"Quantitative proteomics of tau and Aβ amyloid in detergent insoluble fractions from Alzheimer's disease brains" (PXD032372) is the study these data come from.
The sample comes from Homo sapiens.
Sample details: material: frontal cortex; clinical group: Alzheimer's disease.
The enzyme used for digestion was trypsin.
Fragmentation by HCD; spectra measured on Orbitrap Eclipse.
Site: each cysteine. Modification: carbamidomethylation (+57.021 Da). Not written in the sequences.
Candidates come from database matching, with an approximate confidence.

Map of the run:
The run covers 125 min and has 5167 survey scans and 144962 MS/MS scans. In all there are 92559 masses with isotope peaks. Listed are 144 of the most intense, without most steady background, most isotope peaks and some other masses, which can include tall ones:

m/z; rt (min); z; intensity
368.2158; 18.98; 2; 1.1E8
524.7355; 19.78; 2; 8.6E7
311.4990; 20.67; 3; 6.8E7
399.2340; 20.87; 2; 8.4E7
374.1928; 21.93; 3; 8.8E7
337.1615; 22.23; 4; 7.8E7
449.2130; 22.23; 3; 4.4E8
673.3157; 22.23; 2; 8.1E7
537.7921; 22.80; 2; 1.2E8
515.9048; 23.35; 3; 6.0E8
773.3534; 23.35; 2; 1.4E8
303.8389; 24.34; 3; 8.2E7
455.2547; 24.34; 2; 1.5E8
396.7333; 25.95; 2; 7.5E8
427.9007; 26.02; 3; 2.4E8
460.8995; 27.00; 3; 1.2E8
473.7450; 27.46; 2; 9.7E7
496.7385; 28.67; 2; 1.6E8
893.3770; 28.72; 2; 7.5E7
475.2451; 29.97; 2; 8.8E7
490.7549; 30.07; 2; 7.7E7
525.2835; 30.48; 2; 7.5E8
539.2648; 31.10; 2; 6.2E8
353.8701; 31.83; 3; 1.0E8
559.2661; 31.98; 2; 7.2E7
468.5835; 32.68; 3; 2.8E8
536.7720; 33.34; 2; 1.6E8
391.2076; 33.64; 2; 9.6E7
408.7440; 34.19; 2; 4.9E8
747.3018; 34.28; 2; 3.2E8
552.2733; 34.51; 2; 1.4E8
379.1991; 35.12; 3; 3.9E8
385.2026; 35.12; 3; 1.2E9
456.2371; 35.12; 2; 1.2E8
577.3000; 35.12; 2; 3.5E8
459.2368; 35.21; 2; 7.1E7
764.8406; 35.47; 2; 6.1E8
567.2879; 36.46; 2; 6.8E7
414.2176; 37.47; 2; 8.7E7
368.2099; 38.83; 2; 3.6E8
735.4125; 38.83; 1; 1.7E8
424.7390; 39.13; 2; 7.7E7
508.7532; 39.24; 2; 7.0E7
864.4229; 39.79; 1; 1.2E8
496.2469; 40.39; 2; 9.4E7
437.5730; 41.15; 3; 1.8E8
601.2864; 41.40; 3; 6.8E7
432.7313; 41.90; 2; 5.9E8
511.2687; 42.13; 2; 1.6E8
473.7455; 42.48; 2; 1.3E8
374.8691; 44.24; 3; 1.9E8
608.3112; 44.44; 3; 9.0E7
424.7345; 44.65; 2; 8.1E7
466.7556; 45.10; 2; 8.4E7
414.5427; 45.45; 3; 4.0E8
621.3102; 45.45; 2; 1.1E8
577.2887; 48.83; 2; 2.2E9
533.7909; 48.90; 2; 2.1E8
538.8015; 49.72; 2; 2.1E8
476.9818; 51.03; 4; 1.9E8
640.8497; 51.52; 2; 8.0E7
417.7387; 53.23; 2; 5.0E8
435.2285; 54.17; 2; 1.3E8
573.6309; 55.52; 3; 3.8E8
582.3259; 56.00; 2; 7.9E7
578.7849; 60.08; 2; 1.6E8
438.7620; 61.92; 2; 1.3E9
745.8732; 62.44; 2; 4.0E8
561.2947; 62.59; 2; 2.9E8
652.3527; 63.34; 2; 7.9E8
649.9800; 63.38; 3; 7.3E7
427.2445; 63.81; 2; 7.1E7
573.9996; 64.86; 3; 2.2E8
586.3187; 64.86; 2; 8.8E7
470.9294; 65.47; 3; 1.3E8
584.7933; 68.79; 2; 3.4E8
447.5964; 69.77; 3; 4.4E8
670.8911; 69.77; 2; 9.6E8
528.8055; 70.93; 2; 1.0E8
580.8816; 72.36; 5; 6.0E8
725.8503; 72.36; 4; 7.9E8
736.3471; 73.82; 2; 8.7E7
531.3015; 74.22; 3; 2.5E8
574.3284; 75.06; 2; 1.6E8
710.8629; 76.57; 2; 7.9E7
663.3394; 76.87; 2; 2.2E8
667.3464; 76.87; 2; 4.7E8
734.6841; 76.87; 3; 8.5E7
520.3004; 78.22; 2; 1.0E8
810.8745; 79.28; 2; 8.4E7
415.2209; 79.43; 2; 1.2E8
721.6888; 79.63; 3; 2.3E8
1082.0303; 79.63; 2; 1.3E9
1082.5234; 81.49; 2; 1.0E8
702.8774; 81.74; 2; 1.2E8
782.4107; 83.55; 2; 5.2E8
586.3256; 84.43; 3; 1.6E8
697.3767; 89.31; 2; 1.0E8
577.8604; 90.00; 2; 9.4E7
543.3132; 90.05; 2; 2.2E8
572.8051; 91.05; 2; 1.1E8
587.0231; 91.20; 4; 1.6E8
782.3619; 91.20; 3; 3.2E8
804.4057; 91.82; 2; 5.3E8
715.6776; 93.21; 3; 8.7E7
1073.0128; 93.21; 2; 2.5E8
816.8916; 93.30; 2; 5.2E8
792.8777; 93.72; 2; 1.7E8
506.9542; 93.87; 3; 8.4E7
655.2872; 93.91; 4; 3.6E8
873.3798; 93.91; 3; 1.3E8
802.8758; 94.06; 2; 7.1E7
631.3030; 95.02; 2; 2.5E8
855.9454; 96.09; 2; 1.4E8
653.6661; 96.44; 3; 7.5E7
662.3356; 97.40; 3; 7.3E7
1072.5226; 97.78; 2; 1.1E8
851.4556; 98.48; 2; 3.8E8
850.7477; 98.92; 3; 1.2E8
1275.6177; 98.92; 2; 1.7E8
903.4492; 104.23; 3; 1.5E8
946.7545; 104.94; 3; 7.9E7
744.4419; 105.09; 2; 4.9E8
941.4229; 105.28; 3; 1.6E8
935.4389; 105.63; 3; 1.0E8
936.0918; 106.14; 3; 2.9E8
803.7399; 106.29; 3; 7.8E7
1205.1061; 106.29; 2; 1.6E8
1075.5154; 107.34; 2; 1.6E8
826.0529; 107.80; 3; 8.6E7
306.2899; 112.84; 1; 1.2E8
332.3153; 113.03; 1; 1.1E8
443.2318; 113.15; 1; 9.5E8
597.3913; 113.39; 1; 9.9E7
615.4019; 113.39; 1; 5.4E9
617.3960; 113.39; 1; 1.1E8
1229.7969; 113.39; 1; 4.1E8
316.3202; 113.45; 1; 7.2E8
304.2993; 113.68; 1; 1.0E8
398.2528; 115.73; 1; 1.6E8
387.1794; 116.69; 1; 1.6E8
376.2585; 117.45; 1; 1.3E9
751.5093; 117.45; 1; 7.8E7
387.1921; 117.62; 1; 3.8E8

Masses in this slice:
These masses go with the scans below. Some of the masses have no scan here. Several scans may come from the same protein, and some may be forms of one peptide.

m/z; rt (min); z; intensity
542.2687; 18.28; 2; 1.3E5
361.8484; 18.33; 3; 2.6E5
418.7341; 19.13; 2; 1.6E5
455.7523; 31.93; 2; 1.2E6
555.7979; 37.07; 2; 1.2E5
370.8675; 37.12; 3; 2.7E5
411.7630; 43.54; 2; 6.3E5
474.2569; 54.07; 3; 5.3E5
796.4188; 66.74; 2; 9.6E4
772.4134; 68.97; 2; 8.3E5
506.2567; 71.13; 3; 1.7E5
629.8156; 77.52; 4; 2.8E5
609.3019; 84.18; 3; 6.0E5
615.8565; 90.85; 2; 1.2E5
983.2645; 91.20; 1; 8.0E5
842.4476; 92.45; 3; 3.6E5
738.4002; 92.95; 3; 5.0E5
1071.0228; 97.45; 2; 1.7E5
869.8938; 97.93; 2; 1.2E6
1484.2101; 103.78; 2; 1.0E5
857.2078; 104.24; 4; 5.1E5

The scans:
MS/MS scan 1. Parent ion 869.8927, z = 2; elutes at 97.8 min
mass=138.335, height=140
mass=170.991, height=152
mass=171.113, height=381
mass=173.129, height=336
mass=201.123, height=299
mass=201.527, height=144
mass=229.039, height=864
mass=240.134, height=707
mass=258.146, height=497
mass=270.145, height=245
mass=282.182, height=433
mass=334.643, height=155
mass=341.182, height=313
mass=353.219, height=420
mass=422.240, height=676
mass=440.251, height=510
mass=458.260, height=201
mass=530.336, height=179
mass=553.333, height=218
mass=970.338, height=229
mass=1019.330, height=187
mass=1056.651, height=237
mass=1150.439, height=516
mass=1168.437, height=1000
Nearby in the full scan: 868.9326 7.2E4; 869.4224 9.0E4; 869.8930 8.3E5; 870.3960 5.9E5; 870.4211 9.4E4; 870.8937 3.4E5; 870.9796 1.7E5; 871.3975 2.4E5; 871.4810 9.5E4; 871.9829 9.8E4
Match: unassigned

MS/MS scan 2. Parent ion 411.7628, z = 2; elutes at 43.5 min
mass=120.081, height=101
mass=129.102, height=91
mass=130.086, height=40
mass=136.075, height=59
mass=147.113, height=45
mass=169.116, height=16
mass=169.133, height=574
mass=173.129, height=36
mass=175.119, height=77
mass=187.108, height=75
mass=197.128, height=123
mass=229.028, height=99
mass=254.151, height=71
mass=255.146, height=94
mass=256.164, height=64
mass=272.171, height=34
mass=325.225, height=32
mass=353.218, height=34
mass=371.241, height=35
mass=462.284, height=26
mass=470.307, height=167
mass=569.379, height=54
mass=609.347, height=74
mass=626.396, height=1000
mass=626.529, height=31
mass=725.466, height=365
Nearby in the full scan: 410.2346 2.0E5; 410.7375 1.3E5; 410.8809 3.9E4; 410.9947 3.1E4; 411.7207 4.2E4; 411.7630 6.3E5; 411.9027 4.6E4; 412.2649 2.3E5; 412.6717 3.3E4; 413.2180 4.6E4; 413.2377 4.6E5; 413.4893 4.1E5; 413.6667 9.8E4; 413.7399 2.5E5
Match: PVGVVVPR (high)
Source protein: KH domain-containing, RNA-binding, signal transduction-associated protein 3 (KHDRBS3, O75525)
Fragment matches: {"a2": 169.133, "y1": 175.119, "b2": 197.128, "b3": 254.151, "y2-17": 255.146, "internal VGV": 256.164, "y2": 272.171, "a4": 325.225, "b4": 353.218, "y3": 371.241, "y4": 470.307, "y5": 569.379, "y6": 626.396, "y7": 725.466}

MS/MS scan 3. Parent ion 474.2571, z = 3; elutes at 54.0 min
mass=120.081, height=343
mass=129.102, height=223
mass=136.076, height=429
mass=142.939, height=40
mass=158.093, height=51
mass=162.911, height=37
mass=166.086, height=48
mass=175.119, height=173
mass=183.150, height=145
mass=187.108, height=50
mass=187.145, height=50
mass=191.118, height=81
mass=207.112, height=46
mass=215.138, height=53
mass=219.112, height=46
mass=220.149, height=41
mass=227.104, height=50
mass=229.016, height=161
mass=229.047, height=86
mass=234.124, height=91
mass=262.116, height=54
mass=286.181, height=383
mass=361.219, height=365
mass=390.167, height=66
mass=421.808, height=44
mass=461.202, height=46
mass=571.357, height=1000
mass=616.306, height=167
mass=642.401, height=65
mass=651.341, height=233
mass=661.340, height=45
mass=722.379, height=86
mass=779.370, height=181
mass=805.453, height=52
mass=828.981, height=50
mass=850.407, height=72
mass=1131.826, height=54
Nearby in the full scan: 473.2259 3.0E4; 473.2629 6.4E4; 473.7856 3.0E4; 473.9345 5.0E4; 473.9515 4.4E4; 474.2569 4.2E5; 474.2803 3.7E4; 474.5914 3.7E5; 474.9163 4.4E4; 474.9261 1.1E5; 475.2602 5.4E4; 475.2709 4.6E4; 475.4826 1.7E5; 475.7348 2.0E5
Match: NFKPEYAPISVR (high)
Source protein: EPM2A-interacting protein 1 (EPM2AIP1, Q7L775)
Fragment matches: {"imm. F": 120.081, "imm. Y": 136.076, "y1-17": 158.093, "y1": 175.119, "internal SV": 187.108, "internal PE": 227.104, "a2": 234.124, "b2": 262.116, "y5^2+": 286.181, "y3": 361.219, "internal PEY": 390.167, "internal PEYA": 461.202, "y5": 571.357, "b5": 616.306, "b6": 779.370, "y7": 805.453, "b7": 850.407}

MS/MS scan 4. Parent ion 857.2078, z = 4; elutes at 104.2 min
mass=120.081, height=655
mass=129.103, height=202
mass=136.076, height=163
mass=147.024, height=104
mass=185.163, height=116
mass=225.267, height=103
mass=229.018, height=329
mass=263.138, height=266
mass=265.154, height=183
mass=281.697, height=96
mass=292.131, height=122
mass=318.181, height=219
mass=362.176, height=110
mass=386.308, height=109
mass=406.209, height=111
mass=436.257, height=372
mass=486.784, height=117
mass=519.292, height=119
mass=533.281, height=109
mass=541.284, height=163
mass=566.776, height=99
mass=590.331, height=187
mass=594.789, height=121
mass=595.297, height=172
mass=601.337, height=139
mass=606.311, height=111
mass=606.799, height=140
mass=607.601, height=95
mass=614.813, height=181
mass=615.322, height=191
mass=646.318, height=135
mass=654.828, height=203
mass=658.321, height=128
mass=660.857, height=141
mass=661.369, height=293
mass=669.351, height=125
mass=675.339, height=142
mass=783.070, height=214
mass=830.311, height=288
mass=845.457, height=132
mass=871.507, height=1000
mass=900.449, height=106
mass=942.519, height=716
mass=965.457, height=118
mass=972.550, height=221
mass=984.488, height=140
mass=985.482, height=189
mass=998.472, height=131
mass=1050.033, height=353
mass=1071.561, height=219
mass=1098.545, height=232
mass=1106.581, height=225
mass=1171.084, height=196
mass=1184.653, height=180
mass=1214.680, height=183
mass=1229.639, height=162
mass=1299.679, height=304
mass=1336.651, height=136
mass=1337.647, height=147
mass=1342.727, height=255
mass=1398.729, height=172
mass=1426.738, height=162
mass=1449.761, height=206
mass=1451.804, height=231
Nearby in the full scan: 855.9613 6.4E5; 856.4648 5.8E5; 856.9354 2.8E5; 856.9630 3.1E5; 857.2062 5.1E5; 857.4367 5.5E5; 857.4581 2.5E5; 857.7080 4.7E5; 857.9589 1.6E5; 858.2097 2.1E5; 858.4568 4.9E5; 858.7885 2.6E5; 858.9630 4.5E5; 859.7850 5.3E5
Match: VDNFLHTTGITLNKPGFENIELTPLAAICVK (fairly high)
Source protein: Protein FAM171B (FAM171B, Q6P995)
Fragment matches: {"imm. F": 120.081, "y1-18": 129.103, "y3": 406.209, "y8^2+": 436.257, "y9^2+": 486.784, "y4": 519.292, "y5": 590.331, "internal PGFENI": 658.321, "y6": 661.369, "y8": 871.507, "y9": 972.550, "b18-17^2+": 984.488, "b9": 985.482, "b19^2+": 1050.033, "b10": 1098.545, "b20^2+": 1106.581, "b21^2+": 1171.084, "y11": 1214.680, "a13": 1398.729, "b13": 1426.738}

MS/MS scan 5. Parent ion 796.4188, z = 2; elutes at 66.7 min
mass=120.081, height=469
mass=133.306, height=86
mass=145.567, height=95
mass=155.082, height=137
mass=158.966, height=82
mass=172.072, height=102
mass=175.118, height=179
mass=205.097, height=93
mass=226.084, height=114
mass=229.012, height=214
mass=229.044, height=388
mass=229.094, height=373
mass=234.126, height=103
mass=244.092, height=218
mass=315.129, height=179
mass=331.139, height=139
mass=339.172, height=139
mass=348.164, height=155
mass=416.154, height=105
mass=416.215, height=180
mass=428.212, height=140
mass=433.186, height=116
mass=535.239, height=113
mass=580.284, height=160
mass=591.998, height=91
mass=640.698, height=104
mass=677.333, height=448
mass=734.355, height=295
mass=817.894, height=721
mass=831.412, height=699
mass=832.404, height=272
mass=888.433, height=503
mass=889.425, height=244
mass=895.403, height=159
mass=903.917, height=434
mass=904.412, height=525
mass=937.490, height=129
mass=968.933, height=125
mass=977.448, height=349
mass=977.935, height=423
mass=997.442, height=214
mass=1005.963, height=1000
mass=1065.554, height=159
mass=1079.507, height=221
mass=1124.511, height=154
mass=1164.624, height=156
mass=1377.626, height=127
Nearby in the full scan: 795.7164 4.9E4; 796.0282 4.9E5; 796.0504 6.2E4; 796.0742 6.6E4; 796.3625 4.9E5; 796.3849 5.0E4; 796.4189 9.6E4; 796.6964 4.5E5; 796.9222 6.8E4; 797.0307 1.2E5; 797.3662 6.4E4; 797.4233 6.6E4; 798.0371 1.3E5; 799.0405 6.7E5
Match: ADQLVQSFAELDKK (fairly high)
Source protein: Spectrin beta chain, non-erythrocytic 4 (SPTBN4, Q9H254)
Fragment matches: {"imm. F": 120.081, "b3": 315.129, "b4": 428.212, "y8": 937.490, "y9": 1065.554, "y10": 1164.624}

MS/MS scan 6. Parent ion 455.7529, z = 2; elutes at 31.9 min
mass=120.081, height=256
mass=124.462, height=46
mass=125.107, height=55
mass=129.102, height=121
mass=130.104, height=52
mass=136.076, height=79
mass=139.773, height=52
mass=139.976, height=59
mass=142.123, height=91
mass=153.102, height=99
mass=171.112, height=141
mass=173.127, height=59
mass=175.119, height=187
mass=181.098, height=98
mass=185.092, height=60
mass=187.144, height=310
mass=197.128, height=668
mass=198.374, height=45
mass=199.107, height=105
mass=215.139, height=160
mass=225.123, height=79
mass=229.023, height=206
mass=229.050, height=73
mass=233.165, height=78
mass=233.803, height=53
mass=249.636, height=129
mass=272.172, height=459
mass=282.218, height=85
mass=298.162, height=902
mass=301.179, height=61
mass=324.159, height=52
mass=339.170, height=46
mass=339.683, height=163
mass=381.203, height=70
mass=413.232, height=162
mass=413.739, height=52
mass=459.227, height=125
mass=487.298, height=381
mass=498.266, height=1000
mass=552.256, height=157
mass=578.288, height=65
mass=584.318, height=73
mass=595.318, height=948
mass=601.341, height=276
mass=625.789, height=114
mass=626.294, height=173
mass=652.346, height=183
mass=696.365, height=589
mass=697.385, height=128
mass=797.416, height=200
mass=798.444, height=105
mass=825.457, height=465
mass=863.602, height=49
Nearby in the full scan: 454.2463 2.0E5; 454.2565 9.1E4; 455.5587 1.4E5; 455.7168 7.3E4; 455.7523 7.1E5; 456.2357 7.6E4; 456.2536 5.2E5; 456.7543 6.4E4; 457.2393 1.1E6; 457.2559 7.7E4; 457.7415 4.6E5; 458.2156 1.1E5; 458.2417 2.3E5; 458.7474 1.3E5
Match: LTTPPEPR (high)
Source protein: Spectrin beta chain, non-erythrocytic 4 (SPTBN4, Q9H254)
Fragment matches: {"internal TP-28": 171.112, "y1": 175.119, "internal TP-18": 181.098, "a2": 187.144, "b2-18": 197.128, "internal TP": 199.107, "b2": 215.139, "y4^2+": 249.636, "y2": 272.172, "y5^2+": 298.162, "y6-18^2+": 339.683, "y4": 498.266, "y5-17": 578.288, "y5": 595.318, "y6": 696.365, "y7": 797.416}

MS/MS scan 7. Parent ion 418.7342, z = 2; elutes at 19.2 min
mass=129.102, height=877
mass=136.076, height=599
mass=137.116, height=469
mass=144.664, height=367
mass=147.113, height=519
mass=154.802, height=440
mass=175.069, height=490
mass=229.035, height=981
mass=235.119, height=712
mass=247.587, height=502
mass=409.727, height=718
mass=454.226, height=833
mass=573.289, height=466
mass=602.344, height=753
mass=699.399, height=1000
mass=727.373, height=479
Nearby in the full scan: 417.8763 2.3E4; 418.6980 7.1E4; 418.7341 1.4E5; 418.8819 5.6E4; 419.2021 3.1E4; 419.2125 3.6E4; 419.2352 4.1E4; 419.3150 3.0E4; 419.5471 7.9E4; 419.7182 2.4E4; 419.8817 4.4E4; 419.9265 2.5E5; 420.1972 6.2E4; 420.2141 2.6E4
Match: HPGVAEVK (fairly high)
Source protein: Zinc finger and BTB domain-containing protein 16 (ZBTB16, Q05516)
Fragment matches: {"y1-18": 129.102, "y1": 147.113, "b2": 235.119, "prec-18^2+": 409.727, "internal PGVAE": 454.226, "b6-18": 573.289, "y6": 602.344, "y7": 699.399}

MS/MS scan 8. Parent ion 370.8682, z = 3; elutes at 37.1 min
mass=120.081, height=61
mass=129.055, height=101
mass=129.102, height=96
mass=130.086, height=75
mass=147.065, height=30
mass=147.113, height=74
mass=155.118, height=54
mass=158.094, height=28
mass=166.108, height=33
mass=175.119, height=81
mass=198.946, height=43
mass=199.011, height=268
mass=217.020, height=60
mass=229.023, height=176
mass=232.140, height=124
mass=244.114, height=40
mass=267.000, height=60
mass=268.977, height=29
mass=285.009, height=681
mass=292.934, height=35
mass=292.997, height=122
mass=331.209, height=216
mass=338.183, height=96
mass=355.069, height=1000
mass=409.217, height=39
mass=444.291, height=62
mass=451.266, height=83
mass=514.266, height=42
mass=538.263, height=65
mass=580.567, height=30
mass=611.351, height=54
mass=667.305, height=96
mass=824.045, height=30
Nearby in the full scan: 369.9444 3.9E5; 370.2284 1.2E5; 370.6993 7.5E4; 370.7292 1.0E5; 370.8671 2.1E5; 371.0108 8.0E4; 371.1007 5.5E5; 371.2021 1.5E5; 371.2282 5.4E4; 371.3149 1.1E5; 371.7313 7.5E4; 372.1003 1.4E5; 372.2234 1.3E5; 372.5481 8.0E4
Match: SLHAEELVGR (high)
Source protein: Tuberin (TSC2, P49815)
Fragment matches: {"y1-17": 158.094, "y3^2+": 166.108, "y1": 175.119, "y2": 232.140, "y3": 331.209, "b3": 338.183, "b4": 409.217, "y4": 444.291, "b5": 538.263, "b6": 667.305}

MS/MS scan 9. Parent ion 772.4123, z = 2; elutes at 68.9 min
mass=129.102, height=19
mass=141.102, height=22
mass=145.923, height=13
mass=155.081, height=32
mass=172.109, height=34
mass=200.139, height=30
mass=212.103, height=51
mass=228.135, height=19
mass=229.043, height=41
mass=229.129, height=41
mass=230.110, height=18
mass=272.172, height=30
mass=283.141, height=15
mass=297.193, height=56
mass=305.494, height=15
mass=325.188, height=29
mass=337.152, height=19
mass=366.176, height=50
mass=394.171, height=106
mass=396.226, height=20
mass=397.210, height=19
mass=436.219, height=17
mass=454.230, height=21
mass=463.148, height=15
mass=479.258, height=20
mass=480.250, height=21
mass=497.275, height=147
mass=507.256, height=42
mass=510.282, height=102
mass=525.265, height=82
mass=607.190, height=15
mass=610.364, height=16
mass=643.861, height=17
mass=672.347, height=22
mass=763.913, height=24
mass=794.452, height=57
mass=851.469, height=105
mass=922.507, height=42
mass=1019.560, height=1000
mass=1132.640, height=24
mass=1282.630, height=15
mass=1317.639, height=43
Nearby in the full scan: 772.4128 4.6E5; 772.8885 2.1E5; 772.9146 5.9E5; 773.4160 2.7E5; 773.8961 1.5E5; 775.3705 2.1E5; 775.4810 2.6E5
Match: EAGPGLPAGPSLPQPR (high)
Source protein: Spectrin beta chain, non-erythrocytic 4 (SPTBN4, Q9H254)
Fragment matches: {"internal GP": 155.081, "internal GPG": 212.103, "a3": 230.110, "y2": 272.172, "internal AGPG": 283.141, "internal GPGL": 325.188, "b4-18": 337.152, "b5-18": 394.171, "y4-17": 480.250, "y4": 497.275, "b6-18": 507.256, "y10^2+": 510.282, "b6": 525.265, "y5": 610.364, "y13^2+": 643.861, "y7": 794.452, "y8": 851.469, "y9": 922.507, "y10": 1019.560, "y11": 1132.640}

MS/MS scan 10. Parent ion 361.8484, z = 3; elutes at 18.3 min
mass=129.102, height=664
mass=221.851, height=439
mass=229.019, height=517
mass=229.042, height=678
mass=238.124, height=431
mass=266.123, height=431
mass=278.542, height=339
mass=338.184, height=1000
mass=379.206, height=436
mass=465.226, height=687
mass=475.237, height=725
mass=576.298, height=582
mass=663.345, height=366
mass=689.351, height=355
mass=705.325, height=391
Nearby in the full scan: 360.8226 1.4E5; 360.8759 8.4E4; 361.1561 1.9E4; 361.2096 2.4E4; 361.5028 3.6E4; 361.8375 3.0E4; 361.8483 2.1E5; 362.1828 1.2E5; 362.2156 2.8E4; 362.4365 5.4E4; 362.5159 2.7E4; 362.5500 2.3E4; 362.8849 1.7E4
Match: HQLETHYR (high)
Source protein: Zinc finger and BTB domain-containing protein 16 (ZBTB16, Q05516)
Fragment matches: {"y3^2+": 238.124, "b2": 266.123, "y2": 338.184, "b3": 379.206, "y7-17^2+": 465.226, "y3": 475.237, "y4": 576.298, "y5": 705.325}

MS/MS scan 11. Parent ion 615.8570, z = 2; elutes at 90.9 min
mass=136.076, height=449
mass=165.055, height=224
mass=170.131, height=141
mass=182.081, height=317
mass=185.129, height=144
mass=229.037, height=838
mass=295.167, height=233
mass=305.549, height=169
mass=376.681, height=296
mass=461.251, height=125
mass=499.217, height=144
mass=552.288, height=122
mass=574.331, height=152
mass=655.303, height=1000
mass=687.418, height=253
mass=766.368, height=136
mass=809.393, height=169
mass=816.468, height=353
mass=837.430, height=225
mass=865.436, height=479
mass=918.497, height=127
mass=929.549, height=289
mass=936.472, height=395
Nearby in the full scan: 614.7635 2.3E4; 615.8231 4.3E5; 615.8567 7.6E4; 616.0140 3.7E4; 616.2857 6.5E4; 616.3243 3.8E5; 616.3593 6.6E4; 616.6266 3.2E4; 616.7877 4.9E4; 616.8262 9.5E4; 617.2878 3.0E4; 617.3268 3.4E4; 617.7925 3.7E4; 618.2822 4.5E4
Match: STLLEILQTGR (high)
Source protein: Leucine-rich repeat serine/threonine-protein kinase 1 (LRRK1, Q38SD2)
Fragment matches: {"y4": 461.251, "y5": 574.331, "y6": 687.418, "y7": 816.468, "y8": 929.549}

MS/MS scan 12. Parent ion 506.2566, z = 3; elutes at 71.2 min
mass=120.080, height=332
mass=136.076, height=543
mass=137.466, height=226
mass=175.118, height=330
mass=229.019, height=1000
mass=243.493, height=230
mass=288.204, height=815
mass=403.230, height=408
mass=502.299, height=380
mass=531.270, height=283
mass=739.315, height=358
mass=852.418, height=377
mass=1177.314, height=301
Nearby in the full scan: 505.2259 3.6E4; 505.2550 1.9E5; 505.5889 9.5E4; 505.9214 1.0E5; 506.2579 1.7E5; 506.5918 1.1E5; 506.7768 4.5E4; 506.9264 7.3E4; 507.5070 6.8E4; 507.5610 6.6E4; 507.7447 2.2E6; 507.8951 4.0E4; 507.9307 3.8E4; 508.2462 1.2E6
Match: VGCHIGDLYVDLR (high)
Source protein: Spectrin beta chain, non-erythrocytic 4 (SPTBN4, Q9H254)
Fragment matches: {"imm. Y": 136.076, "y1": 175.118, "y2": 288.204, "y3": 403.230, "y4": 502.299, "b7": 739.315, "b8": 852.418}

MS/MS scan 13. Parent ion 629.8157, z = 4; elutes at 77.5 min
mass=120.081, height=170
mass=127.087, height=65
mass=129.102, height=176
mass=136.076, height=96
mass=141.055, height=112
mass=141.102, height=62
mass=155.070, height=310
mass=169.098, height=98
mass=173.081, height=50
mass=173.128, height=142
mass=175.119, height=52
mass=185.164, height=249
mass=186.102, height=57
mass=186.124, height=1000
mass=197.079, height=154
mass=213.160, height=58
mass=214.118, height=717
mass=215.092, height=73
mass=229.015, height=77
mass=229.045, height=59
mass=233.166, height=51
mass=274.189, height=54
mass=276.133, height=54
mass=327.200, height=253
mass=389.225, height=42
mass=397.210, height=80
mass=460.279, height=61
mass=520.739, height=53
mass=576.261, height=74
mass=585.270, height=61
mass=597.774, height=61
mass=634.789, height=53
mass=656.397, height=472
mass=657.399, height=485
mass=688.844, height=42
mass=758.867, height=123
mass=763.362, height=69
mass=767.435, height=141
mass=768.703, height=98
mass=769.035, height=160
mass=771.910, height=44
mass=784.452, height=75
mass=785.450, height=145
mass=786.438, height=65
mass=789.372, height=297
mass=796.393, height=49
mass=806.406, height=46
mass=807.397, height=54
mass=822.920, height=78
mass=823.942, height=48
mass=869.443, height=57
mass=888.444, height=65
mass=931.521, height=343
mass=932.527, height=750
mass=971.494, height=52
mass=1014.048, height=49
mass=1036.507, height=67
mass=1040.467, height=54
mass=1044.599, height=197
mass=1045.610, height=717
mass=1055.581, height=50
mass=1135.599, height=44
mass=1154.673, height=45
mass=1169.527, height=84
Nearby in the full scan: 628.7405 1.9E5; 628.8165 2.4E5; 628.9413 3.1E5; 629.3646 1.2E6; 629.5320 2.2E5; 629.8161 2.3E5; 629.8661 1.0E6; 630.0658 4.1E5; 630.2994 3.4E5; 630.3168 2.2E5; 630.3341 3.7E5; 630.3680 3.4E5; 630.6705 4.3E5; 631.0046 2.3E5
Match: VLDVNHTVQELVEGGHPSSDEVR (fairly high)
Source protein: Spectrin beta chain, non-erythrocytic 4 (SPTBN4, Q9H254)
Fragment matches: {"y1": 175.119, "a2": 185.164, "b2": 213.160, "y2": 274.189, "y10^2+": 520.739, "y11-18^2+": 576.261, "y11^2+": 585.270, "y12^2+": 634.789, "y21^3+": 768.703, "y21^3+ M+1": 769.035, "y7": 789.372, "y22^3+": 806.406, "y19-18^2+": 1036.507, "y10": 1040.467, "y11": 1169.527}

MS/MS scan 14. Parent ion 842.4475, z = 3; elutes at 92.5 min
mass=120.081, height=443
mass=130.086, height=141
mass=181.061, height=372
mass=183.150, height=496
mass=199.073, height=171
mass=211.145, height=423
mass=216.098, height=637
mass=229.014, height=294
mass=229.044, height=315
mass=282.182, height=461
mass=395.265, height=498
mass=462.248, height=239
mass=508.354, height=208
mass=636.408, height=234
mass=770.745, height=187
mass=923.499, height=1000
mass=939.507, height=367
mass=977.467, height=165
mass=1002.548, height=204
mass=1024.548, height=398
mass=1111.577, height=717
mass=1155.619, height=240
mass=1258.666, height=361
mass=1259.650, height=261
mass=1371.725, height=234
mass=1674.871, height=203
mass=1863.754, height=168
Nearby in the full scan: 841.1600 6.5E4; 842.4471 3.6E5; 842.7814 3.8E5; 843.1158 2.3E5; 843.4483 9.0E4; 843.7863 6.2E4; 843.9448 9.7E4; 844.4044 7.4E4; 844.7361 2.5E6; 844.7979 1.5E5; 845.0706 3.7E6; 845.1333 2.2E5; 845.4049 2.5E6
Match: SQPIAILQTSDLFSTPEQLHTAK (fairly high)
Source protein: Protein FAM171B (FAM171B, Q6P995)
Fragment matches: {"imm. F": 120.081, "y1-17": 130.086, "internal PI-28": 183.150, "b2-17": 199.073, "internal PI": 211.145, "b2": 216.098, "internal PIA": 282.182, "internal PIAI": 395.265, "y8^2+": 462.248, "internal PIAIL": 508.354, "internal PIAILQ": 636.408, "y8": 923.499, "y9": 1024.548, "y10": 1111.577, "y21^2+": 1155.619, "y11": 1258.666, "y12": 1371.725}

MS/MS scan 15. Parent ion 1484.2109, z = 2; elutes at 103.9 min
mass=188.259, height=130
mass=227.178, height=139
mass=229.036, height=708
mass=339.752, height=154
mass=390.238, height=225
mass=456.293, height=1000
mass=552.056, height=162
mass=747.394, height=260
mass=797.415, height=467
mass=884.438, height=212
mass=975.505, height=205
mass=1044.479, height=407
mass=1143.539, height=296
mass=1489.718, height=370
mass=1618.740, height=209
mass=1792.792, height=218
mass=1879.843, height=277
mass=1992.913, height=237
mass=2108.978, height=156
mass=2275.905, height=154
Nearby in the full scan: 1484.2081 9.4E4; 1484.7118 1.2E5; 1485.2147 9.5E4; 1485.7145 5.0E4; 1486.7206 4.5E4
Match: ILYLEDLDLSSSESGTTVCSPEDPALR (high)
Source protein: Protein FAM171B (FAM171B, Q6P995)
Fragment matches: {"b2": 227.178, "b3": 390.238, "y4": 456.293, "b6": 747.394, "y7": 797.415, "y8": 884.438, "b8": 975.505, "y9": 1044.479, "y10": 1143.539, "y14": 1489.718, "y15": 1618.740, "y17": 1792.792, "y18": 1879.843, "y19": 1992.913}

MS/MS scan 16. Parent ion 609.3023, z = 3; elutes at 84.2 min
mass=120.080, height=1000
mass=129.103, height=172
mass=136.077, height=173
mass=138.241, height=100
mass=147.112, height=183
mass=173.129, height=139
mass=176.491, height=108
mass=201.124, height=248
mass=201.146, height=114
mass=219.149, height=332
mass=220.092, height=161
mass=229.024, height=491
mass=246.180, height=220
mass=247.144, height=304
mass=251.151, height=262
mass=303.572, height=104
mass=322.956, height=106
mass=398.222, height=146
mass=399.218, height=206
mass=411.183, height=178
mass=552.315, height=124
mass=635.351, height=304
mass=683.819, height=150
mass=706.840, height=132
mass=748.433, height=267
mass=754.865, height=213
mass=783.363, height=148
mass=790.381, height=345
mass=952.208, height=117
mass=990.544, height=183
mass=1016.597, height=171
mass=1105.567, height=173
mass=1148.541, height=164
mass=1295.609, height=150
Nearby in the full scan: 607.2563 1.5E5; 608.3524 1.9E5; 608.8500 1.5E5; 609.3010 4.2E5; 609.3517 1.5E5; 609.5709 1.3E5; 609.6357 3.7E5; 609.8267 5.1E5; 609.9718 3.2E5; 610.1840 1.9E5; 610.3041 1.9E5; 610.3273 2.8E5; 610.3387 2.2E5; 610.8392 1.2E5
Match: VFAAAAFDHICTFEVK (high)
Source protein: EPM2A-interacting protein 1 (EPM2AIP1, Q7L775)
Fragment matches: {"imm. F": 120.080, "y1-18": 129.103, "y1": 147.112, "a2": 219.149, "y2": 246.180, "b2": 247.144, "internal HI": 251.151, "internal HIC": 411.183, "y11^2+": 683.819, "y13^2+": 754.865, "y6": 783.363, "y14^2+": 790.381, "y9": 1148.541, "y10": 1295.609}

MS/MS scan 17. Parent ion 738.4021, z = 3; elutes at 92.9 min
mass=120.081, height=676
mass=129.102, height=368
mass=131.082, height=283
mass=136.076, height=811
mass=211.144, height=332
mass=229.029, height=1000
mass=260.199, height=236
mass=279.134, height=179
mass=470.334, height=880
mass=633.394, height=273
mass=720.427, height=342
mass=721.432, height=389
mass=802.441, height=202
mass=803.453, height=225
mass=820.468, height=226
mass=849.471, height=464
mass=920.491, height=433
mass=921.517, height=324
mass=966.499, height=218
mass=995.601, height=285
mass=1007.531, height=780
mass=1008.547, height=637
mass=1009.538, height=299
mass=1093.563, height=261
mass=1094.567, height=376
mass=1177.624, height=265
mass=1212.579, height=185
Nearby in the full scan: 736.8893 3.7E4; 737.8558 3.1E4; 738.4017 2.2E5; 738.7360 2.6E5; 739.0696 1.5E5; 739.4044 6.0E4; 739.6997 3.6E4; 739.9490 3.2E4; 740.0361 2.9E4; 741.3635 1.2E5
Match: IKDLGQFYAGLSAESYPIIK (high)
Source protein: EPM2A-interacting protein 1 (EPM2AIP1, Q7L775)
Fragment matches: {"imm. F": 120.081, "y1-18": 129.102, "imm. Y": 136.076, "internal PI": 211.144, "y2": 260.199, "y4": 470.334, "y5": 633.394, "y6": 720.427, "b7": 802.441, "y7": 849.471, "y8": 920.491, "y9": 1007.531, "b10": 1093.563, "y11": 1177.624}

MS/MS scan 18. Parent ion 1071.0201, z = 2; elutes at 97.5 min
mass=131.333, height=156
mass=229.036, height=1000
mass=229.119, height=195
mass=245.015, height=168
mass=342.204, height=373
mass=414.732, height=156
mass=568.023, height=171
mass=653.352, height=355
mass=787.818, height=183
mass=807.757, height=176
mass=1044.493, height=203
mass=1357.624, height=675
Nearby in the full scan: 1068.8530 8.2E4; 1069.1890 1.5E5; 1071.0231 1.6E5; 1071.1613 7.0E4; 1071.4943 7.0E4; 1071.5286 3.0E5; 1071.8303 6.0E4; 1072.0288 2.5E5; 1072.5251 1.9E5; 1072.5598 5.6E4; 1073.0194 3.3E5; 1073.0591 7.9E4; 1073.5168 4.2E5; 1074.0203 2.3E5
Match: DIILESIPTDNPEAHSNLY (low)
Source protein: Mitogen-activated protein kinase kinase kinase kinase 2 (MAP4K2, Q12851), if the peptide is right
Fragment matches: {"b2": 229.119, "b3": 342.204, "b6-18": 653.352, "y9": 1044.493, "y12": 1357.624}

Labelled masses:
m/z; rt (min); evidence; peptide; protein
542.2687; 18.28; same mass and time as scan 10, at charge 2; HQLETHYR; ZBTB16
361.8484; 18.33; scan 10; HQLETHYR; ZBTB16
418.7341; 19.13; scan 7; HPGVAEVK; ZBTB16
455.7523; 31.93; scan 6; LTTPPEPR; SPTBN4
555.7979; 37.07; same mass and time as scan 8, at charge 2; SLHAEELVGR; TSC2
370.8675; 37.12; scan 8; SLHAEELVGR; TSC2
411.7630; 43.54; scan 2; PVGVVVPR; KHDRBS3
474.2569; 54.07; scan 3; NFKPEYAPISVR; EPM2AIP1
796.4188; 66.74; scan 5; ADQLVQSFAELDKK; SPTBN4
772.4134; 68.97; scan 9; EAGPGLPAGPSLPQPR; SPTBN4
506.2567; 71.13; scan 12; VGCHIGDLYVDLR; SPTBN4
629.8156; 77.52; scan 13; VLDVNHTVQELVEGGHPSSDEVR; SPTBN4
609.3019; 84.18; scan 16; VFAAAAFDHICTFEVK; EPM2AIP1
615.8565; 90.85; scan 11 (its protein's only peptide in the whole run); STLLEILQTGR; LRRK1 (rests on one peptide)
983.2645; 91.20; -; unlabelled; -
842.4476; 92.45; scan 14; SQPIAILQTSDLFSTPEQLHTAK; FAM171B
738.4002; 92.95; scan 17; IKDLGQFYAGLSAESYPIIK; EPM2AIP1
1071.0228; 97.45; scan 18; DIILESIPTDNPEAHSNLY (uncertain); MAP4K2, if the peptide is right
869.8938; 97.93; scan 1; unlabelled; -
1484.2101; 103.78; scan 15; ILYLEDLDLSSSESGTTVCSPEDPALR; FAM171B
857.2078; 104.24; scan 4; VDNFLHTTGITLNKPGFENIELTPLAAICVK; FAM171B

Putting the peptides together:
- Scans 3, 16 and 17: 3 peptides of EPM2A-interacting protein 1 (EPM2AIP1, Q7L775). These scans cover residues 403-418, 493-504 and 522-541 of its 607 residues.
- Scans 4, 14 and 15: 3 peptides of Protein FAM171B (FAM171B, Q6P995). These scans cover residues 227-257, 536-558 and 735-761 of its 826 residues.
- Scans 5, 6, 9, 12 and 13: 5 peptides of Spectrin beta chain, non-erythrocytic 4 (SPTBN4, Q9H254). These scans cover residues 78-90, 937-959, 1412-1425, 1860-1867 and 2334-2349 of its 2564 residues.
- Scans 7 and 10: 2 peptides of Zinc finger and BTB domain-containing protein 16 (ZBTB16, Q05516). These scans cover residues 235-242 and 587-594 of its 673 residues.